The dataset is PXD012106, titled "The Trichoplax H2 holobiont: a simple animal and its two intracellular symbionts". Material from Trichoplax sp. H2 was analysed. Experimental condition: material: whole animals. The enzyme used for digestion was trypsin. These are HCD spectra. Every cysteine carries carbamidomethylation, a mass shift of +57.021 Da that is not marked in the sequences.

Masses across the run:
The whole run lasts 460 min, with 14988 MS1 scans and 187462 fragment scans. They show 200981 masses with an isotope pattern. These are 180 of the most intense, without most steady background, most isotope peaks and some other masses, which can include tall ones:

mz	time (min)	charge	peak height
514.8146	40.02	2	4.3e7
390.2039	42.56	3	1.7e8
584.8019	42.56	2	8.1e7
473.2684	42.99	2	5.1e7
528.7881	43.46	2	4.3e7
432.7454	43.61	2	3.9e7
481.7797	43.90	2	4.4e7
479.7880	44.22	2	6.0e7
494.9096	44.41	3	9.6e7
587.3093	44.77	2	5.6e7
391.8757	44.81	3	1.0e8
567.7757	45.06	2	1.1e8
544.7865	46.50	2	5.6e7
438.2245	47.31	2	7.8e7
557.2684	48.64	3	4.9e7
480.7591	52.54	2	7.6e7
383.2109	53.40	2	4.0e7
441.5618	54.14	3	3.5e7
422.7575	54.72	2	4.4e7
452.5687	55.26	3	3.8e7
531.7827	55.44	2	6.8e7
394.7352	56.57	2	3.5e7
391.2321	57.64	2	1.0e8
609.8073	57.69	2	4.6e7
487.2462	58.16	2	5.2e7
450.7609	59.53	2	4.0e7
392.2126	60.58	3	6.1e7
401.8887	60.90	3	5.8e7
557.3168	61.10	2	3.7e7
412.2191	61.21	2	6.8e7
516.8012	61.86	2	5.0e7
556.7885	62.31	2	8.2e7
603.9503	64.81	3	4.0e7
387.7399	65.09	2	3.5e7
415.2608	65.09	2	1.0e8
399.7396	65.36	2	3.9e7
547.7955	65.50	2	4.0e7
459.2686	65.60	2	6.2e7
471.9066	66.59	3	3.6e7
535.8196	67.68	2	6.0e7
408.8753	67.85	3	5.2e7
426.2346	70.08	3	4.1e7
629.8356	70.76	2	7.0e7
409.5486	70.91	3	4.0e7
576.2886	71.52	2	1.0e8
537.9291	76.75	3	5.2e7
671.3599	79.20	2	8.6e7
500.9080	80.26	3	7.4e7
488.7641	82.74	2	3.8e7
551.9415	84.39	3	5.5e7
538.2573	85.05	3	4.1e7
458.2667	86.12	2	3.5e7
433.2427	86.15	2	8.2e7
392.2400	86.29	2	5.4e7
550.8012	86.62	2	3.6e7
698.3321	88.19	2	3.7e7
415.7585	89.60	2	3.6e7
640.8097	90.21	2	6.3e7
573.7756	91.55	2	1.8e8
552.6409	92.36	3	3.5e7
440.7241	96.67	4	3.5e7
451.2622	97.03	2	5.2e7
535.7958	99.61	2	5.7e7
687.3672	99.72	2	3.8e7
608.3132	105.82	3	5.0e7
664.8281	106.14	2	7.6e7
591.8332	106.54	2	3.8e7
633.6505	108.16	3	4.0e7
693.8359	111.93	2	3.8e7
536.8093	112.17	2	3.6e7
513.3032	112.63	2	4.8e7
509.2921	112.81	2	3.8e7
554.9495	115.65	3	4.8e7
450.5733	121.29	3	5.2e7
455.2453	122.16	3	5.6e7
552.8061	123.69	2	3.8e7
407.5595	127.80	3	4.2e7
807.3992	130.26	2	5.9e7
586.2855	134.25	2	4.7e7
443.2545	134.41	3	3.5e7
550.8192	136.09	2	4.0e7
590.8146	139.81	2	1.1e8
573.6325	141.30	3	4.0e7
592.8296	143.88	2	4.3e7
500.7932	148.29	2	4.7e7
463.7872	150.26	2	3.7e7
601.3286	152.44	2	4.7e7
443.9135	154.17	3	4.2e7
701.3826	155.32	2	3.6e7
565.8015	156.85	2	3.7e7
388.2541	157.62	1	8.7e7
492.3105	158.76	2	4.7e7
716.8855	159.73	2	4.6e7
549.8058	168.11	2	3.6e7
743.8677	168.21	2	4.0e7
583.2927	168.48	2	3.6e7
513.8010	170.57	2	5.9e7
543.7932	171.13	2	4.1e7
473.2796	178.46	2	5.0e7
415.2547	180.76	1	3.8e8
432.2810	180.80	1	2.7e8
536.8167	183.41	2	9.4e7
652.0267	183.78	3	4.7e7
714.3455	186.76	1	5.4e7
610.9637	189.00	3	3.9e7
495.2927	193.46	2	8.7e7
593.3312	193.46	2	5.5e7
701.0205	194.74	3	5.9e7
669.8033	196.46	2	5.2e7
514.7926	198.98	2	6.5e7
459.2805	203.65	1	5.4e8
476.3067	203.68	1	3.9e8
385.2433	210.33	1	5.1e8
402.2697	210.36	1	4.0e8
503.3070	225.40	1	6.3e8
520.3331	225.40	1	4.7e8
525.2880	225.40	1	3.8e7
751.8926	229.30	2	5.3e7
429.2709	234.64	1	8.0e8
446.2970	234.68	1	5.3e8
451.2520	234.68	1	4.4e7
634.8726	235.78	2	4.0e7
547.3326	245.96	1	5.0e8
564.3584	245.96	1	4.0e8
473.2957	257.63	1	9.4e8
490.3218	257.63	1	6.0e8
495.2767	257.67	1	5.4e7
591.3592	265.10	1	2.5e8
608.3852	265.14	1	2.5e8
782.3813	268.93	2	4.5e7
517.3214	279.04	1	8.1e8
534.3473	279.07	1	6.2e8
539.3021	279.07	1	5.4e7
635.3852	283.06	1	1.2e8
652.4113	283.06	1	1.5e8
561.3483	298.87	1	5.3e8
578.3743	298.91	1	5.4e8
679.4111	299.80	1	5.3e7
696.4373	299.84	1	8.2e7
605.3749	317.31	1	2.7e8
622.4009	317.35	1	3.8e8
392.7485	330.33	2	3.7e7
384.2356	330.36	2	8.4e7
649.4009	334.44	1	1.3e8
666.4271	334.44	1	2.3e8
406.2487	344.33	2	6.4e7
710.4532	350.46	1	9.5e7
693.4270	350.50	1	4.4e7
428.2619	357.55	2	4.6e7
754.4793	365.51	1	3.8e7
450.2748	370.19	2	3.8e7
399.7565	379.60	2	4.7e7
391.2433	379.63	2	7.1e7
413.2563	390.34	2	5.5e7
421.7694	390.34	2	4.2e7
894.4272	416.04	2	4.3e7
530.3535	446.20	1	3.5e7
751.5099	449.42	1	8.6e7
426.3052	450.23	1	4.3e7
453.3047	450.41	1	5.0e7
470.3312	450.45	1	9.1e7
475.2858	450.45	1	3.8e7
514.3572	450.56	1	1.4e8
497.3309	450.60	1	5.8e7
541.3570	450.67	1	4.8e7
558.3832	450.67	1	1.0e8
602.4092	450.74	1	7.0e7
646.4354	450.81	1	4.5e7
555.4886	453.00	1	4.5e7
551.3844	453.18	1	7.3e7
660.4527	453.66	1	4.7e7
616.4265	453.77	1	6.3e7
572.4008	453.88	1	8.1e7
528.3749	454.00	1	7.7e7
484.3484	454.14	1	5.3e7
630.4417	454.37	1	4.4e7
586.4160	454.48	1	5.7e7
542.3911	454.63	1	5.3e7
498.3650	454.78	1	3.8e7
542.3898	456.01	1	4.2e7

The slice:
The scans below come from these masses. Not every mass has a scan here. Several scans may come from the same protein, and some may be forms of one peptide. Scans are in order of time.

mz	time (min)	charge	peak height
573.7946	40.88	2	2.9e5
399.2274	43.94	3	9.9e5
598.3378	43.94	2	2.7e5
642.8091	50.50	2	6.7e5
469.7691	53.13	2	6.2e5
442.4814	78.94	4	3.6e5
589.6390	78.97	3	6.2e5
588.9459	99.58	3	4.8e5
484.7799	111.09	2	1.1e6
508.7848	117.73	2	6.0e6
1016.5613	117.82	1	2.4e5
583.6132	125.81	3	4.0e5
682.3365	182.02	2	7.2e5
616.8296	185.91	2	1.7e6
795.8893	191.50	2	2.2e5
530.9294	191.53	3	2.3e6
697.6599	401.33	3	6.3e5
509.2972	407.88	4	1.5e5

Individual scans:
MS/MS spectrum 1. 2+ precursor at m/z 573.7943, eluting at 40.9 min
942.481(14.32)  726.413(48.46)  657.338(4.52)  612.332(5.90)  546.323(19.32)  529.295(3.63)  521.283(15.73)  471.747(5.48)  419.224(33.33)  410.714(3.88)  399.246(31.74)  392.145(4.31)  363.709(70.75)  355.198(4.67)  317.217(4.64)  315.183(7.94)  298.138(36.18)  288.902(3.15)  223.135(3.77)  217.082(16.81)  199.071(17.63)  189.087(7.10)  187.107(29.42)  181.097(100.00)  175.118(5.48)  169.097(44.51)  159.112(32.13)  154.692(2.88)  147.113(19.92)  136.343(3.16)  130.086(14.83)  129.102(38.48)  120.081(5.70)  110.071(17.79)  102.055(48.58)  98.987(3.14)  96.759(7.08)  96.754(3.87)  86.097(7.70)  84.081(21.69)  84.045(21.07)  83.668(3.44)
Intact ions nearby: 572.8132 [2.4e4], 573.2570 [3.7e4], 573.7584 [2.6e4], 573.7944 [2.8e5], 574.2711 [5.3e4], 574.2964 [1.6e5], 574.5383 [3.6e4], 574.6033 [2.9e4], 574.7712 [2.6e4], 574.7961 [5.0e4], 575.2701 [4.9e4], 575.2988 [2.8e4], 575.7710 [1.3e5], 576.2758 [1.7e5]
Candidate sequences: no peptide assigned

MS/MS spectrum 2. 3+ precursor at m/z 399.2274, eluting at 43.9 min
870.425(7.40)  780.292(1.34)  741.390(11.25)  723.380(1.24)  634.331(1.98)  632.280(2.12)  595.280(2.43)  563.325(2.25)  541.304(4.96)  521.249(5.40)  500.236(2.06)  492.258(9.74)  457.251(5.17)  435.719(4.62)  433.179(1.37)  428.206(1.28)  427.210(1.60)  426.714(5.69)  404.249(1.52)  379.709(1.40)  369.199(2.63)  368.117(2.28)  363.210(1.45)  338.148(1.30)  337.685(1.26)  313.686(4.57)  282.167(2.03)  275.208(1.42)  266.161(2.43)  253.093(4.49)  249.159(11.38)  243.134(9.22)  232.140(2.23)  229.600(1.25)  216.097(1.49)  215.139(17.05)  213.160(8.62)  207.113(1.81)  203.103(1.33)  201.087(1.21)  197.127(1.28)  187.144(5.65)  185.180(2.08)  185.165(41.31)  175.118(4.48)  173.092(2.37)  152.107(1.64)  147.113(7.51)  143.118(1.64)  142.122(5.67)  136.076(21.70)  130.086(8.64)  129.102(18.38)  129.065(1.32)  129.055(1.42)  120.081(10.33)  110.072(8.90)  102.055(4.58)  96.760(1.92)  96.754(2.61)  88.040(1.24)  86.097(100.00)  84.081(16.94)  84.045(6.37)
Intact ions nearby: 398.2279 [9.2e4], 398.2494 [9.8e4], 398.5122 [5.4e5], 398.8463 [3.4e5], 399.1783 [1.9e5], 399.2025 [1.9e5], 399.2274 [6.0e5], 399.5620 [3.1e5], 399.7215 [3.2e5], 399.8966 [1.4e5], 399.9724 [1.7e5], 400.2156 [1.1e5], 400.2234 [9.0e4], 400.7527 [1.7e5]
Candidate sequences:
1) LVIEAEHKEK 98%
Assignments: {"84.045": "immonium E-H2O", "84.081": "immonium K-NH3", "86.097": "immonium L/I", "102.055": "immonium E", "110.072": "immonium H", "129.102": "y1-H2O", "130.086": "y1-NH3", "147.113": "y1", "173.092": "internal-EA-CO", "185.165": "a2", "201.087": "internal-EA", "213.160": "b2", "215.139": "internal-IE-CO", "243.134": "internal-IE", "266.161": "internal-HK", "338.148": "internal-AEH", "404.249": "y3", "426.714": "y7-H2O++", "427.210": "y7-NH3++", "435.719": "y7++", "492.258": "y8++", "541.304": "y4", "723.380": "y6-H2O", "741.390": "y6", "870.425": "y7"}

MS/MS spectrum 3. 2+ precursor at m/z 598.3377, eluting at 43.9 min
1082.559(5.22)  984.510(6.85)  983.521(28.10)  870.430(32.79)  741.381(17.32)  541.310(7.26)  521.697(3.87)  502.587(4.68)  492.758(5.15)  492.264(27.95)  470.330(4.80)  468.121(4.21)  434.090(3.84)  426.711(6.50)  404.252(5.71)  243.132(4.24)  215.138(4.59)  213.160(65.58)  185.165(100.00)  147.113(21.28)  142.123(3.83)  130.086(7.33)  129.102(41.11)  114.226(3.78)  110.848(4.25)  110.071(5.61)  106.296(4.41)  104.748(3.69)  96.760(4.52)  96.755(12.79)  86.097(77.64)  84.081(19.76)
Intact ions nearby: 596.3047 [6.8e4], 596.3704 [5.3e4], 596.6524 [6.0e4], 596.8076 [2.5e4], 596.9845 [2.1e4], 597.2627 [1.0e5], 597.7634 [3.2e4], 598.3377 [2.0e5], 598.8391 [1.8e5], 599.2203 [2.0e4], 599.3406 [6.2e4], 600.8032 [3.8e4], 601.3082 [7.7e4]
Same neutral mass as scan 2, in a different charge state and at about the same time. Recurring here: that scan's b2, y1, y3, y4, y6, y7 and y8++.
Candidate sequences:
1) LVIEAEHKEK 99%
Assignments: {"84.081": "immonium K-NH3", "86.097": "immonium L/I", "110.071": "immonium H", "129.102": "y1-H2O", "130.086": "y1-NH3", "147.113": "y1", "185.165": "a2", "213.160": "b2", "215.138": "internal-IE-CO", "243.132": "internal-IE", "404.252": "y3", "426.711": "y7-H2O++", "492.264": "y8++", "541.310": "y4", "741.381": "y6", "870.430": "y7", "983.521": "y8"}

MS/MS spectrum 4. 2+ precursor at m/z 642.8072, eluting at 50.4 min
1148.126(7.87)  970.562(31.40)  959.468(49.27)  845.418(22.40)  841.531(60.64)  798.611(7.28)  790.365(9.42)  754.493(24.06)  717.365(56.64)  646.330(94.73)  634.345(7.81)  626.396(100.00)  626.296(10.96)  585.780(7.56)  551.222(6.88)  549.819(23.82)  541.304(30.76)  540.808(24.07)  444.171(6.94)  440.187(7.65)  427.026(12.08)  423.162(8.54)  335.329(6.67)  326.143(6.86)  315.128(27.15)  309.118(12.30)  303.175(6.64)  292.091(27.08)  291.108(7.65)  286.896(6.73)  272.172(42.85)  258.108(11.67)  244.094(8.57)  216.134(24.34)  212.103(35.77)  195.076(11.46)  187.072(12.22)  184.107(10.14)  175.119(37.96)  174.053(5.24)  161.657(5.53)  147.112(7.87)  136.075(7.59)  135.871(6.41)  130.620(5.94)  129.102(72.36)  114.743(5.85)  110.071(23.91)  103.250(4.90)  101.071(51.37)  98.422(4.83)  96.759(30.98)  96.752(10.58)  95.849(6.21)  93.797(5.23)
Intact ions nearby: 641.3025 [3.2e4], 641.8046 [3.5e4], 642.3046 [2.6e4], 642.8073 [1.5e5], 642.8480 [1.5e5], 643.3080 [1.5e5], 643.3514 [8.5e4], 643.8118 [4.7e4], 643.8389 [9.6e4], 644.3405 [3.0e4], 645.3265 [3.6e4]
Candidate sequences:
1) NPNNQAPYNPR 99%
Assignments: {"101.071": "immonium Q", "136.075": "immonium Y", "175.119": "y1", "184.107": "a2", "195.076": "b2-NH3", "212.103": "b2", "272.172": "y2", "309.118": "b3-NH3", "326.143": "b3", "423.162": "b4-NH3", "440.187": "b4", "551.222": "b5-NH3", "585.780": "y10++", "646.330": "y5", "717.365": "y6", "845.418": "y7", "959.468": "y8"}
Likely co-fragmented peptide: ADQESKPILQR, charge 2, m/z 642.85; its peaks: b2 187.072, y2 303.175, b3 315.128, b4 444.171, y5 626.396, y6 754.493, y8 970.562

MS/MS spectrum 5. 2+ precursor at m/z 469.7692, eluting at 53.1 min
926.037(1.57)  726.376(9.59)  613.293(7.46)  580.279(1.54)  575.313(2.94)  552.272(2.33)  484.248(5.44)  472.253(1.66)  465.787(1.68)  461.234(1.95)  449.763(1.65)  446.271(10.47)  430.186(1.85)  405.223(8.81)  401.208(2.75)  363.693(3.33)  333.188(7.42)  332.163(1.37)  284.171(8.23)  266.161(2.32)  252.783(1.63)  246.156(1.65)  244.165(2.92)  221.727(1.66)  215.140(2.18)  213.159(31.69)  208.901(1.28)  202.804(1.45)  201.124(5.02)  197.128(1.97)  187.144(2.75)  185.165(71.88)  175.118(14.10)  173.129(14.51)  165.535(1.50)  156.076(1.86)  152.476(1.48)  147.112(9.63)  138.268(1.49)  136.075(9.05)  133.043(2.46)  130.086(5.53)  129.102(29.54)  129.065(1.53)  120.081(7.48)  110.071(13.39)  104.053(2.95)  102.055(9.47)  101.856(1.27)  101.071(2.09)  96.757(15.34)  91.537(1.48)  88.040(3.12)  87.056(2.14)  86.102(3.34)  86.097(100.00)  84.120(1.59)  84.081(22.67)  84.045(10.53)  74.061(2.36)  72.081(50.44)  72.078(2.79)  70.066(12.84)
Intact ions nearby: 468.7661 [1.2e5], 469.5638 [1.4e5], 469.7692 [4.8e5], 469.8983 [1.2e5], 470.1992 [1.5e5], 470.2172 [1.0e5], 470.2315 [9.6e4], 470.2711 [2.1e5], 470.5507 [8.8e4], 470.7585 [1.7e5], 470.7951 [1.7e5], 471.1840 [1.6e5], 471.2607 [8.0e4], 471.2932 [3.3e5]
Relative to scan 2, this peptide measures about 257.14 Da lighter. Shared peaks include scan 2's b2 and y1. Moved by the same mass, divided by the ion's charge: that scan's y4 to 284.171 (y2 here), y6 to 484.248 (y4 here), y7 to 613.293 (y5 here), y8++ to 363.693 (y6++ here).
Candidate sequences:
1) LVIEAEHK 98%
Assignments: {"72.081": "immonium V", "84.045": "immonium E-H2O", "84.081": "immonium K-NH3", "86.097": "immonium L/I", "102.055": "immonium E", "110.071": "immonium H", "129.102": "y1-H2O", "130.086": "y1-NH3", "147.112": "y1", "185.165": "a2", "213.159": "b2", "266.161": "y2-H2O", "284.171": "y2", "363.693": "y6++", "484.248": "y4", "613.293": "y5", "726.376": "y6"}

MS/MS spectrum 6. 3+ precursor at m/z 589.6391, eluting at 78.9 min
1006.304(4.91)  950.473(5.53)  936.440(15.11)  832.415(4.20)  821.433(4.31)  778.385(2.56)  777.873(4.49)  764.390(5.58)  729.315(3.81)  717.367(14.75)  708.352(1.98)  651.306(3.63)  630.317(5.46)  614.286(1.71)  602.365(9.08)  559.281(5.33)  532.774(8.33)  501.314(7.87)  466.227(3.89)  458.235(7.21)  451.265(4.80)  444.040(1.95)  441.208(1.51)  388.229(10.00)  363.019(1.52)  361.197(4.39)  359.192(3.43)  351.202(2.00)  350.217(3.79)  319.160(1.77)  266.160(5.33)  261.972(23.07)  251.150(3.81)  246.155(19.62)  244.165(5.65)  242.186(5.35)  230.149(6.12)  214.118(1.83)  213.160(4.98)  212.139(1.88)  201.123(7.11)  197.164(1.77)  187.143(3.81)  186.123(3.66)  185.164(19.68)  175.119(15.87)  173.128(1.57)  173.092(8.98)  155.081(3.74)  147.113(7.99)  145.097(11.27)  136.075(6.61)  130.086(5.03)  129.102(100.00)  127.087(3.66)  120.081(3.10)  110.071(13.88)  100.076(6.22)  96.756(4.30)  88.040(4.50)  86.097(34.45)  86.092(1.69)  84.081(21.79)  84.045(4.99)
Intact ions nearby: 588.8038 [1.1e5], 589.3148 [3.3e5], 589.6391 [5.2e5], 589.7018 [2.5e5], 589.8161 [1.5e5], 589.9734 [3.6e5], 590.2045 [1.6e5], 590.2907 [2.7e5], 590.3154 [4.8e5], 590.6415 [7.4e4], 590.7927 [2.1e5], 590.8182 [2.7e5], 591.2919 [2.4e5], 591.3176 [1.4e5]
Candidate sequences:
1) VLHKIDNDDDTINVR 99%
Assignments: {"84.081": "immonium K-NH3", "86.097": "immonium L/I", "88.040": "immonium D", "110.071": "immonium H", "175.119": "y1", "185.164": "a2", "213.160": "b2", "350.217": "b3", "359.192": "y6++", "388.229": "y3", "501.314": "y4", "602.365": "y5", "777.873": "y13++", "832.415": "y7"}

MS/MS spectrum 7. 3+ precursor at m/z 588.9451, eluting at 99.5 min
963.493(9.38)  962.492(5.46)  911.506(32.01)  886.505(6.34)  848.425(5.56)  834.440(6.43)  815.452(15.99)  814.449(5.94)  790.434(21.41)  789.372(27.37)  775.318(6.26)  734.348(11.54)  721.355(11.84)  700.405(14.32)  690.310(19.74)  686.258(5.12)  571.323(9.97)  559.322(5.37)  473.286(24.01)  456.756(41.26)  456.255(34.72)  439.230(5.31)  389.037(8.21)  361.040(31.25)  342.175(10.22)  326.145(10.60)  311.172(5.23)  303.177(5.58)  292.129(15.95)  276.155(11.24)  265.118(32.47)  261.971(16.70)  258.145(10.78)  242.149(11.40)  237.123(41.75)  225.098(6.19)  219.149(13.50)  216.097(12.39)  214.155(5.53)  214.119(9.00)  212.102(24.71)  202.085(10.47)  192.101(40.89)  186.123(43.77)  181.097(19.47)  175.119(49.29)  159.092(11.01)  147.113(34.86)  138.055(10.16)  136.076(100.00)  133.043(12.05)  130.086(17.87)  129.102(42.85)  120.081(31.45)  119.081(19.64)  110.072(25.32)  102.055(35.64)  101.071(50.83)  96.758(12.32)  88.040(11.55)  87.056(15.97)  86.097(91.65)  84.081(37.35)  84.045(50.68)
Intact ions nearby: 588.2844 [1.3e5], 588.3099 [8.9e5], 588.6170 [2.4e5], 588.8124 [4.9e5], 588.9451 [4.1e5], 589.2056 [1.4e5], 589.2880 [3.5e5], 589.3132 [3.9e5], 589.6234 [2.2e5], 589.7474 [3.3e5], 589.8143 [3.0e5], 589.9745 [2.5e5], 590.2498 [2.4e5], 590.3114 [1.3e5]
Candidate sequences:
1) AM(ox)SHFANEASSNLLEK 90%
Assignments: {"84.045": "immonium E-H2O", "84.081": "immonium K-NH3", "86.097": "immonium L/I", "87.056": "immonium N", "102.055": "immonium E", "110.072": "immonium H", "120.081": "immonium F", "129.102": "y1-H2O", "130.086": "y1-NH3", "147.113": "y1", "258.145": "y2-H2O", "276.155": "y2", "721.355": "y13-H2O++", "775.318": "b7", "790.434": "y7"}
Likely co-fragmented peptide: YTPNNLGIQR, charge 2, m/z 588.31; its peaks: y1 175.119, b2 265.118, y2 303.177, y4 473.286, y6 700.405, y7 814.449, y8 911.506

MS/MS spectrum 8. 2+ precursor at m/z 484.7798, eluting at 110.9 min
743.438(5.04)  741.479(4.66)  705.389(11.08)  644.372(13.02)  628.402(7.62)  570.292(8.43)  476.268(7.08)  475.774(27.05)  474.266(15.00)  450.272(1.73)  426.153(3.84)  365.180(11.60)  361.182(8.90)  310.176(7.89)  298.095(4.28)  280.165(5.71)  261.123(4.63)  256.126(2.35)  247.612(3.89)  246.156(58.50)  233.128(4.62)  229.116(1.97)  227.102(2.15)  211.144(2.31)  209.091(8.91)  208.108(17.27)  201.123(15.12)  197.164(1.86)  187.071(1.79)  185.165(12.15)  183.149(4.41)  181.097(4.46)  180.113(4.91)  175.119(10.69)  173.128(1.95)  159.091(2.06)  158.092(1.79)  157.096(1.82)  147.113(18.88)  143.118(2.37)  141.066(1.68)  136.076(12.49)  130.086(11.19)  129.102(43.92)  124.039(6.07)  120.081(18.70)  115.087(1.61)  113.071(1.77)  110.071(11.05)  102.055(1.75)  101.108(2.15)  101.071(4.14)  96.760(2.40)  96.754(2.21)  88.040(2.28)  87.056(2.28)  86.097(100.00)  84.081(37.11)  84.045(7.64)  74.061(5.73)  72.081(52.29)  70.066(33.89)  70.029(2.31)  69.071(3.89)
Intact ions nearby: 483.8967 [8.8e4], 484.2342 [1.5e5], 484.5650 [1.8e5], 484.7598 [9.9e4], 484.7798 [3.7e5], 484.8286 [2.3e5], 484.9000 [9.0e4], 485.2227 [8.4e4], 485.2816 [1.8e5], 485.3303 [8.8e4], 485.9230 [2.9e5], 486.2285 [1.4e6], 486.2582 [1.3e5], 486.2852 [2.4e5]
Candidate sequences:
1) QPVGLIDAR 99%
Assignments: {"70.066": "immonium P", "72.081": "immonium V", "84.045": "immonium Q-NH3", "86.097": "immonium L/I", "88.040": "immonium D", "101.071": "a1", "129.102": "internal-VG-CO", "157.096": "internal-VG", "158.092": "y1-NH3", "175.119": "y1", "187.071": "internal-DA", "201.123": "internal-ID-CO", "208.108": "b2-H2O", "209.091": "b2-NH3", "229.116": "internal-ID", "246.156": "y2", "361.182": "y3", "365.180": "b4-NH3", "474.266": "y4", "475.774": "p-H2O++", "476.268": "p-NH3++", "644.372": "y6", "705.389": "b7-H2O", "743.438": "y7"}

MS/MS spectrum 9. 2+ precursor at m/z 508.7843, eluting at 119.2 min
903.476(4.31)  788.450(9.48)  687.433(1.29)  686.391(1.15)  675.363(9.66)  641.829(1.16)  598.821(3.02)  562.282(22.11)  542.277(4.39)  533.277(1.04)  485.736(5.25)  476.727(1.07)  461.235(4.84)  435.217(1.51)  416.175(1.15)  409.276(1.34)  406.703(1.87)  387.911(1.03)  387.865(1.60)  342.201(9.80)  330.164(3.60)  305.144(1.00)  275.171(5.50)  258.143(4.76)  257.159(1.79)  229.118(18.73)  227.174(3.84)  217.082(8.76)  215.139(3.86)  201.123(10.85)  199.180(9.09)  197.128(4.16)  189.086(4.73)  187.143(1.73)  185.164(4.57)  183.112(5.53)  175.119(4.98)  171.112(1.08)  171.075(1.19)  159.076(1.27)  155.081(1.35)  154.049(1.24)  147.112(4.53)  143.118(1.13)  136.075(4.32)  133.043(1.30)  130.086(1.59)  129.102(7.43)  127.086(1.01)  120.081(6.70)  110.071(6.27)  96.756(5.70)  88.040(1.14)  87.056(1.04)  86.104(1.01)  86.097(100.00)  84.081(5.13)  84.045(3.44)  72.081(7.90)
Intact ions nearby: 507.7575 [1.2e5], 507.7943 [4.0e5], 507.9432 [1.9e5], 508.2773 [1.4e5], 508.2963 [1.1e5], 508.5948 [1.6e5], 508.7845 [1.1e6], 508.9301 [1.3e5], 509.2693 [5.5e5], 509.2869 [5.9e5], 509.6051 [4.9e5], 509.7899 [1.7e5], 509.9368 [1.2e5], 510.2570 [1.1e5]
Candidate sequences:
1) IDLITGEQK 99%
Assignments: {"84.045": "immonium E-H2O", "84.081": "immonium K-NH3", "86.097": "immonium L/I", "88.040": "immonium D", "129.102": "y1-H2O", "130.086": "y1-NH3", "147.112": "y1", "159.076": "internal-TG", "187.143": "internal-IT-CO", "197.128": "internal-IT-H2O", "199.180": "internal-LI-CO", "201.123": "a2", "215.139": "internal-IT", "227.174": "internal-LI", "229.118": "b2", "257.159": "y2-H2O", "258.143": "y2-NH3", "275.171": "y2", "342.201": "b3", "416.175": "internal-TGEQ", "461.235": "y4", "562.282": "y5", "675.363": "y6", "788.450": "y7", "903.476": "y8"}

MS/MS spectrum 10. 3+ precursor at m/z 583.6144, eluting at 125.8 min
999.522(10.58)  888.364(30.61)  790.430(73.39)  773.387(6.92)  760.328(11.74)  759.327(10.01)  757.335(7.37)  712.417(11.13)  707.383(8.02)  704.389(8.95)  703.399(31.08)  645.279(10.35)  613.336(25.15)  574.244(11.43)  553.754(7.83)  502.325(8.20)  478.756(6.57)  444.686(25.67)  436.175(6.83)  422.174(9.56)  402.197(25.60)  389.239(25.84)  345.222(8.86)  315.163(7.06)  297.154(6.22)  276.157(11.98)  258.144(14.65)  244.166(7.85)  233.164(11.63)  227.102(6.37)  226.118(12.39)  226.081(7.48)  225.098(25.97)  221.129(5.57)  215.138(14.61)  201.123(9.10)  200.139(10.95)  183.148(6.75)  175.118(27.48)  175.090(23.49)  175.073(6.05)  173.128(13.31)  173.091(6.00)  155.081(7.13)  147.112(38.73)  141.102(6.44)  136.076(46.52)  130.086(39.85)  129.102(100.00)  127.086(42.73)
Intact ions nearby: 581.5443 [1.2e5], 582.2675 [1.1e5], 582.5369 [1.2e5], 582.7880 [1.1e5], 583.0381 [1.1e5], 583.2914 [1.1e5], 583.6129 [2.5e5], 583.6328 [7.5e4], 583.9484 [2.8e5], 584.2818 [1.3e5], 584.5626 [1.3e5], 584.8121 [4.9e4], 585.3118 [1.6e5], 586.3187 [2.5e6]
Relative to scan 7, the neutral mass is about 15.99 Da lighter. Recurring here: scan 7's y1, y2 and y7. Shifted by that mass: that scan's b7 to 759.327.
Candidate sequences:
1) AMSHFANEASSNLLEK 99%
Assignments: {"129.102": "y1-H2O", "130.086": "y1-NH3", "147.112": "y1", "175.073": "internal-SS", "175.090": "a2", "225.098": "internal-SH", "258.144": "y2-H2O", "276.157": "y2", "389.239": "y3", "402.197": "internal-SSNL", "436.175": "b8-NH3++", "444.686": "b8++", "502.325": "y4", "574.244": "b5", "645.279": "b6", "703.399": "y6", "759.327": "b7", "790.430": "y7", "888.364": "b8"}

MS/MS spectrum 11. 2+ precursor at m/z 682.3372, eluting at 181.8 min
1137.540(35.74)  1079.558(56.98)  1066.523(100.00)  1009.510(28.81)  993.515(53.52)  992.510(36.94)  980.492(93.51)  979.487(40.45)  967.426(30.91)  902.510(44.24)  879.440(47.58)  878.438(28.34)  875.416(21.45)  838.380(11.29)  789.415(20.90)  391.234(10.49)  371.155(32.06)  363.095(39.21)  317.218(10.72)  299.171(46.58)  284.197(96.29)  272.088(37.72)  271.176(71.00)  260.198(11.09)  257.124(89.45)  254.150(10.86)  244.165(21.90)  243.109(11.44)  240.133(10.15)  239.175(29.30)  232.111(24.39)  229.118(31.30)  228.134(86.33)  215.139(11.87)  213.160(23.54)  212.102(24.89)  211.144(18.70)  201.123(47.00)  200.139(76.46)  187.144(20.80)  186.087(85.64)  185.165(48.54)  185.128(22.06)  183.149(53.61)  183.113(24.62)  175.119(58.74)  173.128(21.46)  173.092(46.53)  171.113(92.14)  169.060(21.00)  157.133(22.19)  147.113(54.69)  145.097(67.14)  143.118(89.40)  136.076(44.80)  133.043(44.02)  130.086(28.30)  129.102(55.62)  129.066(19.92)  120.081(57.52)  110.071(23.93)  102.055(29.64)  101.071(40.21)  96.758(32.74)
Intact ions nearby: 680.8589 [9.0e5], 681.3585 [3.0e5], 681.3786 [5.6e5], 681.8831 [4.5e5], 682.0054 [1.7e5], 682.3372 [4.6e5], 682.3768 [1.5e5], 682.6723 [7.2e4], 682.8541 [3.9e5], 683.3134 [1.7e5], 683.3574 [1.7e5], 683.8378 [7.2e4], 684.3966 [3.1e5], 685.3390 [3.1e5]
Candidate sequences:
1) SDCVINGVQFPK 90%
Assignments: {"101.071": "immonium Q", "120.081": "immonium F", "129.102": "y1-H2O", "130.086": "y1-NH3", "133.043": "immonium C(cam)", "147.113": "y1", "244.165": "y2", "363.095": "b3", "391.234": "y3", "789.415": "y7", "902.510": "y8"}

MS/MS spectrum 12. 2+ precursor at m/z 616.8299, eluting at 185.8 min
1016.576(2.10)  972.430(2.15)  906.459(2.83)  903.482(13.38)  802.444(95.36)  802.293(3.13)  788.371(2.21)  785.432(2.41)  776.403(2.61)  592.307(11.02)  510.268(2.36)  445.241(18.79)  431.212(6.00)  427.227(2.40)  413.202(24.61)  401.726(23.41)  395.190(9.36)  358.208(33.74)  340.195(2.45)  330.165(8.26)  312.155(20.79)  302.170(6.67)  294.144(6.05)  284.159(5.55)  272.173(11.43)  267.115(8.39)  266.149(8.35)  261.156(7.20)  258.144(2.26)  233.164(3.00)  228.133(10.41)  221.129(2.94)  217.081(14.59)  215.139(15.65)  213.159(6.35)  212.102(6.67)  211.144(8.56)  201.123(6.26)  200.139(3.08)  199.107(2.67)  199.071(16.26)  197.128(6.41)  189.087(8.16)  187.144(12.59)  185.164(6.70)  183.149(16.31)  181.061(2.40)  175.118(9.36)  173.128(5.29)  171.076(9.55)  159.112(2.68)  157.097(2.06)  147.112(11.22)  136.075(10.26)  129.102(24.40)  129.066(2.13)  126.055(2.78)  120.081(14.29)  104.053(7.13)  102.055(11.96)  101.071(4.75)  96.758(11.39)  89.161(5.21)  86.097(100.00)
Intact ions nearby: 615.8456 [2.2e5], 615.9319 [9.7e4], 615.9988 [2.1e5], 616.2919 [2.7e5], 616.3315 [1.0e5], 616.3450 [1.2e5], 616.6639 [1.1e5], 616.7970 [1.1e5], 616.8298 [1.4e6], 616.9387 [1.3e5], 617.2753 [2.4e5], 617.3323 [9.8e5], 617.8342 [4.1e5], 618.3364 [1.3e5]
Candidate sequences:
1) ESLTPLFSPNK 99%
Assignments: {"86.097": "immonium L/I", "102.055": "a1", "120.081": "immonium F", "129.102": "y1-H2O", "147.112": "y1", "173.128": "internal-SL-CO", "183.149": "internal-PL-CO", "187.144": "internal-LT-CO", "189.087": "a2", "197.128": "internal-LT-H2O", "199.071": "b2-H2O", "199.107": "internal-TP", "201.123": "internal-SL", "211.144": "internal-PL", "212.102": "internal-PN", "215.139": "internal-LT", "217.081": "b2", "261.156": "y2", "302.170": "a3", "312.155": "b3-H2O", "330.165": "b3", "340.195": "y3-H2O", "358.208": "y3", "401.726": "y7++", "413.202": "b4-H2O", "427.227": "y4-H2O", "431.212": "b4", "445.241": "y4", "592.307": "y5", "802.444": "y7", "903.482": "y8", "1016.576": "y9"}

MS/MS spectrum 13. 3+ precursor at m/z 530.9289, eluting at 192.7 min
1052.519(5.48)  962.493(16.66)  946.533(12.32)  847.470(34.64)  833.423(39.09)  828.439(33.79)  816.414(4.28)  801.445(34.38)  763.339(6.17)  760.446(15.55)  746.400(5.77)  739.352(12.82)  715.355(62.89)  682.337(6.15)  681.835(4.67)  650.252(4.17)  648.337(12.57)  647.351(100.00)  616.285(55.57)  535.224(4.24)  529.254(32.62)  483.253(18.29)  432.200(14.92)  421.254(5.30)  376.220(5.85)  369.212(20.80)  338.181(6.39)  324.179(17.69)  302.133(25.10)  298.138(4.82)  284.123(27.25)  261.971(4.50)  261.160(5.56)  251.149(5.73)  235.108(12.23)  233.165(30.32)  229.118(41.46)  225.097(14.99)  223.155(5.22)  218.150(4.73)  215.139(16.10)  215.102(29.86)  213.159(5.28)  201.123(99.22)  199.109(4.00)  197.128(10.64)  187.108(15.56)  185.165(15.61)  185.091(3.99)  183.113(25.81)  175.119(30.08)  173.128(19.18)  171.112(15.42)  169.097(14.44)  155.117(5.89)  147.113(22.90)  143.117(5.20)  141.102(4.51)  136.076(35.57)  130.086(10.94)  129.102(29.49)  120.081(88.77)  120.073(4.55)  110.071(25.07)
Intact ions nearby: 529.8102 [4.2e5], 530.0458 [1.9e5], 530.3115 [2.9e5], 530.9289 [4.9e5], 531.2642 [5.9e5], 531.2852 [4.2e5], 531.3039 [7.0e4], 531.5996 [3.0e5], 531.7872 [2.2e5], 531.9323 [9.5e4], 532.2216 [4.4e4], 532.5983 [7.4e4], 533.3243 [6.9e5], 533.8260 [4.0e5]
Candidate sequences:
1) IDFYSHLVSPPCR 99%
Assignments: {"110.071": "immonium H", "120.081": "immonium F", "136.076": "immonium Y", "169.097": "internal-VS-H2O", "175.119": "y1", "185.091": "internal-SP", "185.165": "internal-LV-CO", "187.108": "internal-VS", "201.123": "a2", "213.159": "internal-LV", "223.155": "internal-HL-CO", "225.097": "internal-SH", "229.118": "b2", "251.149": "internal-HL", "338.181": "internal-SHL", "432.200": "y3", "483.253": "y8++", "529.254": "y4", "616.285": "y5", "681.835": "y11++", "682.337": "y11++ M+1", "715.355": "y6", "739.352": "y12++", "763.339": "b6", "828.439": "y7", "1052.519": "y9"}
Likely co-fragmented peptide: VDSLPEVFR, charge 2, m/z 531.28; its peaks: b2 215.102, b3 302.133, y3 421.254, y5 647.351, y7 847.470, y8 962.493

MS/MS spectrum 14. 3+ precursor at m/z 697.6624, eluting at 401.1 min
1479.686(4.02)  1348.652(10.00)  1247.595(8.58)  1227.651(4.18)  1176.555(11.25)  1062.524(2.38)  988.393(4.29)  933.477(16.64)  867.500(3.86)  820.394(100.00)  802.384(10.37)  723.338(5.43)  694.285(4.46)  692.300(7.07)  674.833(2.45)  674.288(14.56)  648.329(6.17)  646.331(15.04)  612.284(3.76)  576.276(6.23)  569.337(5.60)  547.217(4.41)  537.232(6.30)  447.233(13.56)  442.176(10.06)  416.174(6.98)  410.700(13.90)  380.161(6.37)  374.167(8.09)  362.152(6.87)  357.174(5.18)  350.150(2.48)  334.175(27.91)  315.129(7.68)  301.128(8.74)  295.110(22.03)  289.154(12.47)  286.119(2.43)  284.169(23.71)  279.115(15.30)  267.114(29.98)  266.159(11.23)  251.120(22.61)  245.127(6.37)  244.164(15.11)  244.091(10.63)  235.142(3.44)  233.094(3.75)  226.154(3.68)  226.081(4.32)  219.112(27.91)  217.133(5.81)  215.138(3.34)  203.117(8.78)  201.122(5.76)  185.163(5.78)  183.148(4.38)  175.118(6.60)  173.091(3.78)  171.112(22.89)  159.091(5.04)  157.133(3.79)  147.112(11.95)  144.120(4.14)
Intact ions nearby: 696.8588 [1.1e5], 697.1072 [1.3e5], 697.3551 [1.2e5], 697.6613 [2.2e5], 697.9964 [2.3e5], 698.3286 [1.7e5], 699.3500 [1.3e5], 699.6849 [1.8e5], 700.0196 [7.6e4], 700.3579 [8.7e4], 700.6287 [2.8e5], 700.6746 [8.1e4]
Candidate sequences:
1) AVYMFMTANEIPFEYHK 99%
Assignments: {"147.112": "y1", "171.112": "b2", "173.091": "internal-TA", "217.133": "internal-PF-CO", "226.081": "internal-NE-H2O", "233.094": "internal-MT", "244.091": "internal-NE", "245.127": "internal-PF", "251.120": "internal-MF-CO", "266.159": "y2-H2O", "267.114": "internal-YM-CO", "279.115": "internal-MF", "284.169": "y2", "295.110": "internal-YM", "301.128": "internal-YH", "315.129": "internal-ANE", "334.175": "b3", "357.174": "internal-NEI", "362.152": "internal-FMT-H2O", "374.167": "internal-PFE", "380.161": "internal-FMT", "410.700": "y6++", "416.174": "internal-TANE", "442.176": "internal-YMF", "447.233": "y3", "537.232": "internal-PFEY", "576.276": "y4", "612.284": "b5", "674.288": "internal-PFEYH", "674.833": "y11++", "723.338": "y5", "802.384": "y6-H2O", "820.394": "y6", "933.477": "y7", "1062.524": "y8", "1176.555": "y9", "1247.595": "y10", "1348.652": "y11", "1479.686": "y12"}

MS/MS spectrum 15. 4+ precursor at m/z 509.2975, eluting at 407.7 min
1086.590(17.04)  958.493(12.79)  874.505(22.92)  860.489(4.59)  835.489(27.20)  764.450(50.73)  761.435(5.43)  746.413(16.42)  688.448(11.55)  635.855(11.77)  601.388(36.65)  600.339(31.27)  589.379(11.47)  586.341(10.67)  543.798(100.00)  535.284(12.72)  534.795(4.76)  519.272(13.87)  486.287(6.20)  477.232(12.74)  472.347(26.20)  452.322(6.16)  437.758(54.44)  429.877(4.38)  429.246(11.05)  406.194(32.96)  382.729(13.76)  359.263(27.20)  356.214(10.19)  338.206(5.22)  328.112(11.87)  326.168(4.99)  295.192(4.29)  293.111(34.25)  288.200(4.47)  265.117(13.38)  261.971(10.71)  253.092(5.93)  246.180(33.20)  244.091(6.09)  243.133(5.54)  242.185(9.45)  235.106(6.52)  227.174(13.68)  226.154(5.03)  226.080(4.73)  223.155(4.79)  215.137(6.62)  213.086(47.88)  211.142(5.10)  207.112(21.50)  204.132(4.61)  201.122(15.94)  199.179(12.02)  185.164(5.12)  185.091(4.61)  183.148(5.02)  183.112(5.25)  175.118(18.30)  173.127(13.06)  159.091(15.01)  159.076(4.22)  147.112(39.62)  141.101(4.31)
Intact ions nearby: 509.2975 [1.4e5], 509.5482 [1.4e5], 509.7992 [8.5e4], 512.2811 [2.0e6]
Candidate sequences:
1) KPIIHVADPDIAYEILVK 99%
Assignments: {"147.112": "y1", "183.148": "internal-PI-CO", "185.091": "internal-DP-CO", "199.179": "internal-II-CO", "207.112": "internal-AY-CO", "211.142": "internal-PI", "213.086": "internal-DP", "215.137": "internal-EI-CO", "226.154": "b2", "227.174": "internal-II", "235.106": "internal-AY", "243.133": "internal-EI", "246.180": "y2", "265.117": "internal-YE-CO", "293.111": "internal-YE", "295.192": "b5++", "326.168": "internal-PDI", "328.112": "internal-DPD", "338.206": "internal-EIL-H2O", "356.214": "internal-EIL", "359.263": "y3", "382.729": "y6++", "406.194": "internal-YEI", "429.246": "b8-NH3++", "437.758": "b8++", "452.322": "b4", "472.347": "y4", "477.232": "internal-IAYE", "486.287": "b9++", "534.795": "b10-H2O++", "535.284": "b10-NH3++", "543.798": "b10++", "589.379": "b5", "600.339": "b11++", "601.388": "y5", "635.855": "b12++", "688.448": "b6", "764.450": "y6", "835.489": "y7", "874.505": "b8", "1086.590": "b10"}

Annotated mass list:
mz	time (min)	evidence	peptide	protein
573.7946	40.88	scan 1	unassigned	-
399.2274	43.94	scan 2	LVIEAEHKEK	Cytochrome P450 (B3RU50)
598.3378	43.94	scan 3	LVIEAEHKEK	Cytochrome P450 (B3RU50)
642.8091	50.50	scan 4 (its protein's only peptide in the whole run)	NPNNQAPYNPR	Uncharacterized protein (B3SCU1) (rests on one peptide)
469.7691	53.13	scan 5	LVIEAEHK	Cytochrome P450 (B3RU50)
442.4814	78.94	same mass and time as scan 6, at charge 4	VLHKIDNDDDTINVR	Cytochrome P450 (B3RU50)
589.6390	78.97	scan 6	VLHKIDNDDDTINVR	Cytochrome P450 (B3RU50)
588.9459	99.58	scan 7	AM(ox)SHFANEASSNLLEK	Cytochrome P450 (B3RU50)
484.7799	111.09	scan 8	QPVGLIDAR	Cytochrome P450 (B3RU50)
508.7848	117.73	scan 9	IDLITGEQK	Glutathione transferase (B3S556)
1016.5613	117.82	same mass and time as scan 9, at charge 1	IDLITGEQK	Glutathione transferase (B3S556)
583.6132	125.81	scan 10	AMSHFANEASSNLLEK	Cytochrome P450 (B3RU50)
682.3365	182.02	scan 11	SDCVINGVQFPK	Cytochrome P450 (B3RU50)
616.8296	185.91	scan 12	ESLTPLFSPNK	Cytochrome P450 (B3RU50)
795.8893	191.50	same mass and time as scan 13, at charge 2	IDFYSHLVSPPCR	Glutathione transferase (B3S556)
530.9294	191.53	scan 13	IDFYSHLVSPPCR	Glutathione transferase (B3S556)
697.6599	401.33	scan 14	AVYMFMTANEIPFEYHK	Glutathione transferase (B3S556)
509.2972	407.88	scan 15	KPIIHVADPDIAYEILVK	Cytochrome P450 (B3RU50)

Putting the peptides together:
- Scans 2, 3, 5, 6, 7, 8, 10, 11, 12 and 15: 8 peptides of Cytochrome P450 (TRIADDRAFT_13732, B3RU50, Trichoplax adhaerens). These scans cover residues 60-77, 94-102, 111-121, 124-154, 254-263 and 353-364 of its 470 residues.
- Scans 9, 13 and 14: 3 peptides of Glutathione transferase (TRIADDRAFT_64171, B3S556, Trichoplax adhaerens). These scans cover residues 4-42 of its 227 residues.